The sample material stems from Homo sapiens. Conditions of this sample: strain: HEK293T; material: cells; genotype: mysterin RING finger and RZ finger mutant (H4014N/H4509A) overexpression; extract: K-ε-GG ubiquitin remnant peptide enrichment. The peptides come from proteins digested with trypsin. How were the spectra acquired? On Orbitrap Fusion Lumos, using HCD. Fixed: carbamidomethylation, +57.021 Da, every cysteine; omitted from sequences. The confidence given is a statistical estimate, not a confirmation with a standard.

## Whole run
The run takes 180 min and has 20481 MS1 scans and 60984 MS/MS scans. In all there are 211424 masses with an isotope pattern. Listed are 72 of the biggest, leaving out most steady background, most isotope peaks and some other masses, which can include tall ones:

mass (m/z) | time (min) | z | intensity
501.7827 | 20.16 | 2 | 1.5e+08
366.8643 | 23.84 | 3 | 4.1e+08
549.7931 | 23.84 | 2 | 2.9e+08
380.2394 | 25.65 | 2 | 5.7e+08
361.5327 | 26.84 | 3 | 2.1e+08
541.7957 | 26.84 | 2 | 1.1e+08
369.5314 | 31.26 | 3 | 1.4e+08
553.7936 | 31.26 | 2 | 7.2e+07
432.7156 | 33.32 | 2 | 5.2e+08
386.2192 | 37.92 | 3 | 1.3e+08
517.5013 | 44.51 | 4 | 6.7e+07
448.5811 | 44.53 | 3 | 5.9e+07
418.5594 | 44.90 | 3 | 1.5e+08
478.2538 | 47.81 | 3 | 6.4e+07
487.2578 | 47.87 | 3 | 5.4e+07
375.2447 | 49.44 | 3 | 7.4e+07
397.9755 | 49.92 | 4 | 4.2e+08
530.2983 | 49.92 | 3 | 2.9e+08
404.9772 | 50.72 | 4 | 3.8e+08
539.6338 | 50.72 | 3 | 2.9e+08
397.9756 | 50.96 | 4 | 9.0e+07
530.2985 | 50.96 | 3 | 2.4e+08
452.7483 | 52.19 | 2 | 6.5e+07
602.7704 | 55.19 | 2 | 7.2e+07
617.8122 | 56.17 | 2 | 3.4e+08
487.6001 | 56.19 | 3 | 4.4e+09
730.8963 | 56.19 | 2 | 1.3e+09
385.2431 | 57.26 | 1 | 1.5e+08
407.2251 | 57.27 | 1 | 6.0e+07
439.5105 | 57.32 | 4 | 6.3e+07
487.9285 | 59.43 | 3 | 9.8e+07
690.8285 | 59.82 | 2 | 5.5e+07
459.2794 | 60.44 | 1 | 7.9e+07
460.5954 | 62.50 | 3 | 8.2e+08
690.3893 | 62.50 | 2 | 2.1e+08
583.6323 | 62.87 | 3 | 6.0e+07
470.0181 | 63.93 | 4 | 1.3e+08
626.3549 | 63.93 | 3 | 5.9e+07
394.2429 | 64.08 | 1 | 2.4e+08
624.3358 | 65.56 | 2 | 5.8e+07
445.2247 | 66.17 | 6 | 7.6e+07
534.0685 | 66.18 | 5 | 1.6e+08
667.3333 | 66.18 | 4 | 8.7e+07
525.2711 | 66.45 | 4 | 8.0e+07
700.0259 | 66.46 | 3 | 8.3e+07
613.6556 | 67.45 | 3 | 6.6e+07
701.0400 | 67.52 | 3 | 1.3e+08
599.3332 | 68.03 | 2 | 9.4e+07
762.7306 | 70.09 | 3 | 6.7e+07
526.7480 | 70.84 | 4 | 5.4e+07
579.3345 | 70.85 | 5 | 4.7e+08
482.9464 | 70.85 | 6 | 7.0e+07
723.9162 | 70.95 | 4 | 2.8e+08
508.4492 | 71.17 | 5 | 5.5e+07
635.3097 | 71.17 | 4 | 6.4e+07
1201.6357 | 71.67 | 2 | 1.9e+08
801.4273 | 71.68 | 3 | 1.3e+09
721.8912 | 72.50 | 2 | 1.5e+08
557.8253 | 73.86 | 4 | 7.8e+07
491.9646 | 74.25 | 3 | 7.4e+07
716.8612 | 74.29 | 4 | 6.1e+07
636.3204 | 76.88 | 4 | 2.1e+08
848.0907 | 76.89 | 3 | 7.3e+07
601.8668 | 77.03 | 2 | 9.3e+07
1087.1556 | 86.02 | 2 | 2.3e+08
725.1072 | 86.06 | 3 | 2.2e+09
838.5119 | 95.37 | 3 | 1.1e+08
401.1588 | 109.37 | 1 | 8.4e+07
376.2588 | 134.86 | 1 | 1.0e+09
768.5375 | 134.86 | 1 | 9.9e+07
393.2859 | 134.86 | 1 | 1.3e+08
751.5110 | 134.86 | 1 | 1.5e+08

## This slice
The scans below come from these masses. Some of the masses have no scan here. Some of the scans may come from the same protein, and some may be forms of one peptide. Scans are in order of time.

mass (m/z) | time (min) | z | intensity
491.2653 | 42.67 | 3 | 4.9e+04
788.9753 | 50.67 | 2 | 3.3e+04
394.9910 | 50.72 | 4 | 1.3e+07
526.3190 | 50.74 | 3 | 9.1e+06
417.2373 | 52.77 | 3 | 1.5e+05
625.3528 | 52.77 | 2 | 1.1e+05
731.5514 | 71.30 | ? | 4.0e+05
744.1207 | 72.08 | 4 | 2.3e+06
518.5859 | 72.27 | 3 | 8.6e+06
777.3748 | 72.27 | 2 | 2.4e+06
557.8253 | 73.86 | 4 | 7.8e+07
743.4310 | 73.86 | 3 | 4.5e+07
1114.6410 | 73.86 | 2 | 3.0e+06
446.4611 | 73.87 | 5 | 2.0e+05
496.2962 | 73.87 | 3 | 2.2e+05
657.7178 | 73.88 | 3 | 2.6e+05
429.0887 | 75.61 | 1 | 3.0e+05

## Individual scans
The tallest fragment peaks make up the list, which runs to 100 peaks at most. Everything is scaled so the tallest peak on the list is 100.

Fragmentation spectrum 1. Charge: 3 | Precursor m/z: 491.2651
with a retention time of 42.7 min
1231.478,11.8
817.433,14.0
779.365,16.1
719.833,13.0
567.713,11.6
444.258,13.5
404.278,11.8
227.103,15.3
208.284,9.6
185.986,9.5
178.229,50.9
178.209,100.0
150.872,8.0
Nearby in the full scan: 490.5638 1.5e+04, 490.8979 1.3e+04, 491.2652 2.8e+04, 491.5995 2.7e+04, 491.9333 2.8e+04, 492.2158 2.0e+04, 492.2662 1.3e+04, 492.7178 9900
Fragment ions:
444.26 y4
817.43 y7
Best hit: K(+114.04)KHFPEFPATR - toss-up, 40% / KK(+114.04)HFPEFPATR - long shot, 20% / anything else - toss-up, 40%
Protein: Coiled-coil domain-containing protein 50 (CCDC50, Q8IVM0), if the peptide is right

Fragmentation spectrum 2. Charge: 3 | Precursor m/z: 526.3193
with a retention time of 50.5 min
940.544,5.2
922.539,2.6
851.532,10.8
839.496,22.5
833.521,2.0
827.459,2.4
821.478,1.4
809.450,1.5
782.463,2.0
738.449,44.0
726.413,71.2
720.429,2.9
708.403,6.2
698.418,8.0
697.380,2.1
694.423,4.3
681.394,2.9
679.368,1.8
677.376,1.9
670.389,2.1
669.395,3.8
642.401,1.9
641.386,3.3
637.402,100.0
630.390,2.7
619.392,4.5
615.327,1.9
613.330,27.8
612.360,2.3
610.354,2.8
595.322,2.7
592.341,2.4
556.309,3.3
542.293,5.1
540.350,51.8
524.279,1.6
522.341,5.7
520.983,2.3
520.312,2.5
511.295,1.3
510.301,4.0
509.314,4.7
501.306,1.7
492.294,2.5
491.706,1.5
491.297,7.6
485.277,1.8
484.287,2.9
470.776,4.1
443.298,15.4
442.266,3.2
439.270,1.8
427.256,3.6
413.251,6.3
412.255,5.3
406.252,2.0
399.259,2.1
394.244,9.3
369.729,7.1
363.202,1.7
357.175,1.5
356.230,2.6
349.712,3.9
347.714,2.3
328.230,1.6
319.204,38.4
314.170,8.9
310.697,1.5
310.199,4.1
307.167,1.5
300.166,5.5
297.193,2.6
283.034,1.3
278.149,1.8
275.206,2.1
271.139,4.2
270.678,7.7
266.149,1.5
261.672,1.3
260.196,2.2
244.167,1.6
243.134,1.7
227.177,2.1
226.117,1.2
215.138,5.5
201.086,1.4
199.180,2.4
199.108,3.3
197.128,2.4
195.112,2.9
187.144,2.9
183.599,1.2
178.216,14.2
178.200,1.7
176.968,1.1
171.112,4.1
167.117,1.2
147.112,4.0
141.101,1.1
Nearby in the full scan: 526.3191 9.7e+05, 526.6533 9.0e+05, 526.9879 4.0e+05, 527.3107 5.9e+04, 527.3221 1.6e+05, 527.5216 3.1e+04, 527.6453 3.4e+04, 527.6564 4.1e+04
Fragment ions:
147.11 y1
167.12 internal PP-CO
171.11 internal TP-CO
187.14 internal IT-CO
195.11 internal PP
197.13 internal IT-H2O
199.11 internal TP
199.18 internal II-CO
201.09 internal EA
215.14 internal IT
227.18 internal II
243.13 internal LE
266.15 internal PPA
270.68 y5++
275.21 y2
297.19 internal PAK
300.17 b2
307.17 b5++
314.17 internal LEA
319.20 y6++
356.23 internal K(+114.04)L
363.20 internal PPPA
369.73 y7++
394.24 internal PPAK
399.26 internal AIIT
413.25 b3
427.26 internal LEAI
443.30 y4
470.78 b8++
491.30 internal PPPAK
510.30 b9-H2O++
520.31 prec-H2O+++
524.28 b4-H2O
540.35 y5
542.29 b4
556.31 internal K(+114.04)LEA
595.32 b5-H2O
613.33 b5
630.39 y12-H2O++
637.40 y6
698.42 a6
708.40 b6-H2O
726.41 b6
738.45 y7
833.52 y8-H2O
839.50 b7
851.53 y8
922.54 b8-H2O
940.54 b8
Best hit: GK(+114.04)LEAIITPPPAKK - near certain, 99%
Protein: Core histone macro-H2A.1 (MACROH2A1, O75367)

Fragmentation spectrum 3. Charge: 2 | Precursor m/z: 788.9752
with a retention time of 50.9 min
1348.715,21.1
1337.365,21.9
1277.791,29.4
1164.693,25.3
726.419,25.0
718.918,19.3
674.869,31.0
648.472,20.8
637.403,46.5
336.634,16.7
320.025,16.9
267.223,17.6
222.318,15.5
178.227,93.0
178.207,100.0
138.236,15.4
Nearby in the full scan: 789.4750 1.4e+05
Fragment ions:
637.40 y6
726.42 b6
1164.69 y11
1277.79 y12
Best hit: GK(+114.04)LEAIITPPPAKK - very likely, 90%
Protein: Core histone macro-H2A.1 (MACROH2A1, O75367)

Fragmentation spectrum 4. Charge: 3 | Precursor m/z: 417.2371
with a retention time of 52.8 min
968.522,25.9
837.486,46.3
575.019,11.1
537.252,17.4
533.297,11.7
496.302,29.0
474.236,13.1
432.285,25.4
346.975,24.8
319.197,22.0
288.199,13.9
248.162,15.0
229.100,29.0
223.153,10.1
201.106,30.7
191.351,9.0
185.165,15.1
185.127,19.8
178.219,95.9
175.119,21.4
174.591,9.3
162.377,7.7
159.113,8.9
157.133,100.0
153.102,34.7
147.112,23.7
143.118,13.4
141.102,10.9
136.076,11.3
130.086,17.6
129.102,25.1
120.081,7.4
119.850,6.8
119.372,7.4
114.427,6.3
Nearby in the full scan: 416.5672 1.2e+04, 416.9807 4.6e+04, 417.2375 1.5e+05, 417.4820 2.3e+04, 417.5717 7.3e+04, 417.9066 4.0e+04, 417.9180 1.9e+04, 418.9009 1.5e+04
Fragment ions:
129.10 y1-H2O
130.09 y1-NH3
136.08 immonium Y
147.11 y1
157.13 a2
185.13 b2
201.11 internal PM-CO
229.10 internal PM
248.16 y2
319.20 y3
432.29 y4
533.30 y8++
537.25 internal MYK(+114.04)
837.49 y6
968.52 y7
Best hit: AIPMYK(+114.04)IATK - near certain, 99%
Protein: V-type proton ATPase subunit E 1 (ATP6V1E1, P36543)

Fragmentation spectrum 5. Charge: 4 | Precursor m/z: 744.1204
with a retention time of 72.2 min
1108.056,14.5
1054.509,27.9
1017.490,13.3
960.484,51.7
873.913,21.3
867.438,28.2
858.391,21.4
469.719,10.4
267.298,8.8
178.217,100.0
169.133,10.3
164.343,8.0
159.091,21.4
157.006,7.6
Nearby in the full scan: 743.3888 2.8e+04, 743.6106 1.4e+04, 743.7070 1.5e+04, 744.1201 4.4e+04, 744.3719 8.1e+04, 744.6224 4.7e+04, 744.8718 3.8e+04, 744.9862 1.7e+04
Fragment ions:
159.09 immonium W
469.72 b8-NH3++
858.39 b7
867.44 y14++
960.48 y15++
1054.51 b9
Best hit: FVIHCNSPVWGADK(+114.04)CEELLEKTVK - long shot, 30% / FVIHCNSPVWGADKCEELLEK(+114.04)TVK - long shot, 25% / FVIHCNSPVWGADKCEELLEKTVK(+114.04) - long shot, 5% / anything else - toss-up, 40%
Protein: Core histone macro-H2A.1 (MACROH2A1, O75367), if the peptide is right

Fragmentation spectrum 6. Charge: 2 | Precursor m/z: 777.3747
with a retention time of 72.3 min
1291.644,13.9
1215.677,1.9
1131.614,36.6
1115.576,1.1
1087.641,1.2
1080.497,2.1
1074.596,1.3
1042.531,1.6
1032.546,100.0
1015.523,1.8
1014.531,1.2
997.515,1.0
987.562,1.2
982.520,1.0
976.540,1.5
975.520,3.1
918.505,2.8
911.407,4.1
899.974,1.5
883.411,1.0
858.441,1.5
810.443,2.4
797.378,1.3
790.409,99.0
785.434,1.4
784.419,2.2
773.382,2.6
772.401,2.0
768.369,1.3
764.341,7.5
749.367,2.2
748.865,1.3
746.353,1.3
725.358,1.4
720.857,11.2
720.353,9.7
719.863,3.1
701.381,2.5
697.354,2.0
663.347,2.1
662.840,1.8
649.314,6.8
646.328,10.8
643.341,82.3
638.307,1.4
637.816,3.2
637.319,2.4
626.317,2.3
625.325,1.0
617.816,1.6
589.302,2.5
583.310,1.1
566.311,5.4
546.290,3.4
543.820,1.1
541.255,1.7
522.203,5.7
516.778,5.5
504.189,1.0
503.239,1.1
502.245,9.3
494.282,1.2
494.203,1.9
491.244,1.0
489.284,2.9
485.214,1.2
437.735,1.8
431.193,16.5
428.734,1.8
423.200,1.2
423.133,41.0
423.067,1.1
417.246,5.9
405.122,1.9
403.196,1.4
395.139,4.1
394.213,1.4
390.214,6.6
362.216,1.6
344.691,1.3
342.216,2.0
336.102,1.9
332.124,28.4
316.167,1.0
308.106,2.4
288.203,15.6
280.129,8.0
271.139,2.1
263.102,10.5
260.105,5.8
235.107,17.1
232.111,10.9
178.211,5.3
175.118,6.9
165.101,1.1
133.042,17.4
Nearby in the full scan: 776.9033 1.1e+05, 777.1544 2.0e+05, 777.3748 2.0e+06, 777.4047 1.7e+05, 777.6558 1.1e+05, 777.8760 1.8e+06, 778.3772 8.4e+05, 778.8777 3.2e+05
Fragment ions:
133.04 immonium C(cam)
175.12 y1
232.11 internal CV-CO
235.11 a2
260.11 internal CV
263.10 b2
288.20 y2
308.11 internal FC
342.22 internal VK(+114.04)
362.22 internal K(+114.04)F-CO
390.21 internal K(+114.04)F
395.14 a3
405.12 b3-H2O
417.25 y3
423.13 b3
489.28 internal VK(+114.04)F
494.20 a4
502.25 internal CVK(+114.04)
504.19 b4-H2O
516.78 y7++
522.20 b4
546.29 y4
566.31 y8++
625.33 y5-H2O
626.32 y5-NH3
637.32 y9-H2O++
637.82 y9-NH3++
643.34 y5
646.33 y9++
649.31 internal FCVK(+114.04)
719.86 y10++
764.34 b5
768.37 prec-H2O++
772.40 y6-H2O
773.38 y6-NH3
790.41 y6
883.41 a6
911.41 b6
1014.53 y7-H2O
1015.52 y7-NH3
1032.55 y7
1131.61 y8
1291.64 y9
Best hit: DFCVK(+114.04)FPEEIR - near certain, 99%
Protein: Lateral signaling target protein 2 homolog (ZFYVE28, Q9HCC9)

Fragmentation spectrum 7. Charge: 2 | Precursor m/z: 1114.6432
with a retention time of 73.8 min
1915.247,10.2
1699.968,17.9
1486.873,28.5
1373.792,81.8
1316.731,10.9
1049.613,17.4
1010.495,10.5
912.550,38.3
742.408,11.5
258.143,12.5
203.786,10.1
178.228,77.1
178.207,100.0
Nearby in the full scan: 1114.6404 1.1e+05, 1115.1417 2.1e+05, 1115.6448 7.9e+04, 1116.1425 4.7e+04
Fragment ions:
258.14 b3
742.41 b9
912.55 y7
1049.61 y8
1316.73 b14
1373.79 y11
1486.87 y12
1699.97 y15
Best hit: GVTIASGGVLPNIHPELLAK(+114.04)K - very likely, 90%
Protein: Core histone macro-H2A.1 (MACROH2A1, O75367)

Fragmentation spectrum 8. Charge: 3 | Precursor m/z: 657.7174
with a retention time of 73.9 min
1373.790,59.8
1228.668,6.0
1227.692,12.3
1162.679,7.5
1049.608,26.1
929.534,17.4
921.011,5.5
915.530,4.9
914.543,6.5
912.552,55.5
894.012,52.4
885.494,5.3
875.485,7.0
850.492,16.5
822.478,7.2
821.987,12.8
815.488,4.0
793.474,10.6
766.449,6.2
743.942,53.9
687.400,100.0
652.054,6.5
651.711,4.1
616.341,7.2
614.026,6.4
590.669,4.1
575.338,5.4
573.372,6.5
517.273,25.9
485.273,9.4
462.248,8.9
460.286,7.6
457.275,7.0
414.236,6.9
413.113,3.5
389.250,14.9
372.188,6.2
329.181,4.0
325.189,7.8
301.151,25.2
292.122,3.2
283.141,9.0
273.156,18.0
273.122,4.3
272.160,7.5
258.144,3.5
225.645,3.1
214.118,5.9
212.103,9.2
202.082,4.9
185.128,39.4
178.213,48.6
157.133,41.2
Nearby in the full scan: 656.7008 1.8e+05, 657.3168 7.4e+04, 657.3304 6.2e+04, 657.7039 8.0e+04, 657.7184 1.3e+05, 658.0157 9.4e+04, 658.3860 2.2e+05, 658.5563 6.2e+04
Relative to scan 7, the neutral mass is about 257.14 Da lighter. The two peak together, so the shorter may have broken off the longer in the ion source. Recurring here: that scan's y7, y8 and y11. Shifted by that mass: scan 7's b9 to 485.27 (b6 here).
Fragment ions:
157.13 a2
185.13 b2
202.08 internal SGG
212.10 internal PN
214.12 internal GGV
272.16 b3
301.15 internal SGGV
325.19 internal LPN
329.18 b4
389.25 y2
457.28 a6
460.29 y3
462.25 internal PNIH
485.27 b6
573.37 y4
651.71 prec-H2O+++
687.40 y11++
743.94 y12++
766.45 internal PELLAK(+114.04)
793.47 y13++
815.49 y6
821.99 y14++
850.49 y15++
885.49 y16-NH3++
894.01 y16++
912.55 y7
921.01 y17-NH3++
929.53 y17++
1049.61 y8
1162.68 y9
1373.79 y11
Best hit: IASGGVLPNIHPELLAK(+114.04)K - very likely, 95%
Protein: Core histone macro-H2A.1 (MACROH2A1, O75367)

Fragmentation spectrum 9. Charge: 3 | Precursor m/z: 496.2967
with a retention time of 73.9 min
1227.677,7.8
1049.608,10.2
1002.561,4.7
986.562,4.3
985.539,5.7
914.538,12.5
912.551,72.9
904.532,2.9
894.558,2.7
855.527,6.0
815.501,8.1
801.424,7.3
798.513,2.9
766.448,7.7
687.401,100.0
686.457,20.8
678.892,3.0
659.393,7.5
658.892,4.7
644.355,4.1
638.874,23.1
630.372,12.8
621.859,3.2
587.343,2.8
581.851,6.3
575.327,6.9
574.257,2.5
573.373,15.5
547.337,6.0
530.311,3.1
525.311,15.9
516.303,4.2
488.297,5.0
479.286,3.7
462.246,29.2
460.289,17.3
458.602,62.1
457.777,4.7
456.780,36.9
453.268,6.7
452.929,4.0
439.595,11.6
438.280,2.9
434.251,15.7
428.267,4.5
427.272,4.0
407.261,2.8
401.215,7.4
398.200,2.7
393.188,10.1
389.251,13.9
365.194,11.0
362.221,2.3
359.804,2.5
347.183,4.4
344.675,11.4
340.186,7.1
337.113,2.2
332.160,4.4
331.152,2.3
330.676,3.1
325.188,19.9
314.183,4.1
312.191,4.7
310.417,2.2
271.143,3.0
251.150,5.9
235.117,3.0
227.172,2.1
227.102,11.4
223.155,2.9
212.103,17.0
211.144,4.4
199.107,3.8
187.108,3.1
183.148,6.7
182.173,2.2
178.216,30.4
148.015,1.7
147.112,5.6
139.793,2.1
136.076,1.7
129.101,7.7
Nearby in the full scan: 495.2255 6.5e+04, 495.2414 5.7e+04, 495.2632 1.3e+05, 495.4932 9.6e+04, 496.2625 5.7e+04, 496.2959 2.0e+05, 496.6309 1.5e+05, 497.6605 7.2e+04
Relative to scan 8, this peptide measures about 484.26 Da lighter. The two peak together, so the shorter may have broken off the longer in the ion source. The peaks in common include scan 8's y2, y3, y4, y6, y7, y8 and y11++.
Fragment ions:
129.10 y1-H2O
147.11 y1
183.15 a2
199.11 internal PE-CO
211.14 b2
212.10 internal PN
223.16 internal IH-CO
227.10 internal PE
235.12 internal HP
251.15 internal IH
314.18 internal AK(+114.04)
325.19 b3
340.19 internal PEL
365.19 internal NIH
389.25 y2
401.22 b7++
456.78 y7++
458.60 y11+++
460.29 y3
462.25 internal PNIH
516.30 y8-H2O++
525.31 y8++
547.34 a5
573.37 y4
575.33 b5
581.85 y9++
638.87 y10++
678.89 y11-NH3++
686.46 y5
687.40 y11++
766.45 internal PELLAK(+114.04)
801.42 b7
815.50 y6
912.55 y7
1049.61 y8
Best hit: LPNIHPELLAK(+114.04)K - near certain, 98%
Protein: Core histone macro-H2A.1 (MACROH2A1, O75367)

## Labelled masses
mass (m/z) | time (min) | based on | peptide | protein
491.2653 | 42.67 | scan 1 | K(+114.04)KHFPEFPATR (only a guess) | CCDC50, if the peptide is right
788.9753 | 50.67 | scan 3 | GK(+114.04)LEAIITPPPAKK | MACROH2A1
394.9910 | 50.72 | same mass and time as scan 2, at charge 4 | GK(+114.04)LEAIITPPPAKK | MACROH2A1
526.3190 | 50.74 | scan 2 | GK(+114.04)LEAIITPPPAKK | MACROH2A1
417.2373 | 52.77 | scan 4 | AIPMYK(+114.04)IATK | ATP6V1E1
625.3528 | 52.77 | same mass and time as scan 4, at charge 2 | AIPMYK(+114.04)IATK | ATP6V1E1
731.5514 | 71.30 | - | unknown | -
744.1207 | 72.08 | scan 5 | FVIHCNSPVWGADK(+114.04)CEELLEKTVK (only a guess) | MACROH2A1, if the peptide is right
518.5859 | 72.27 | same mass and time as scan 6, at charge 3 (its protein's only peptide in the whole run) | DFCVK(+114.04)FPEEIR | ZFYVE28 (rests on one peptide)
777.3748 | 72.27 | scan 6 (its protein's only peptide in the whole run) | DFCVK(+114.04)FPEEIR | ZFYVE28 (rests on one peptide)
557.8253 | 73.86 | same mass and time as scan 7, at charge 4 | GVTIASGGVLPNIHPELLAK(+114.04)K | MACROH2A1
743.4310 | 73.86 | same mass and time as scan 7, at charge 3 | GVTIASGGVLPNIHPELLAK(+114.04)K | MACROH2A1
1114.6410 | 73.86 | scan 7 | GVTIASGGVLPNIHPELLAK(+114.04)K | MACROH2A1
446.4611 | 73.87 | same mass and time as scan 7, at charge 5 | GVTIASGGVLPNIHPELLAK(+114.04)K | MACROH2A1
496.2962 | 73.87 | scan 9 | LPNIHPELLAK(+114.04)K | MACROH2A1
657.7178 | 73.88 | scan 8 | IASGGVLPNIHPELLAK(+114.04)K | MACROH2A1
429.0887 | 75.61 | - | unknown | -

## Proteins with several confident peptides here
- Scans 2, 3, 7, 8 and 9: 4 peptides of Core histone macro-H2A.1 (MACROH2A1, O75367). These scans cover residues 97-117 and 122-135 of its 369 residues. Scan 5 may belong here too.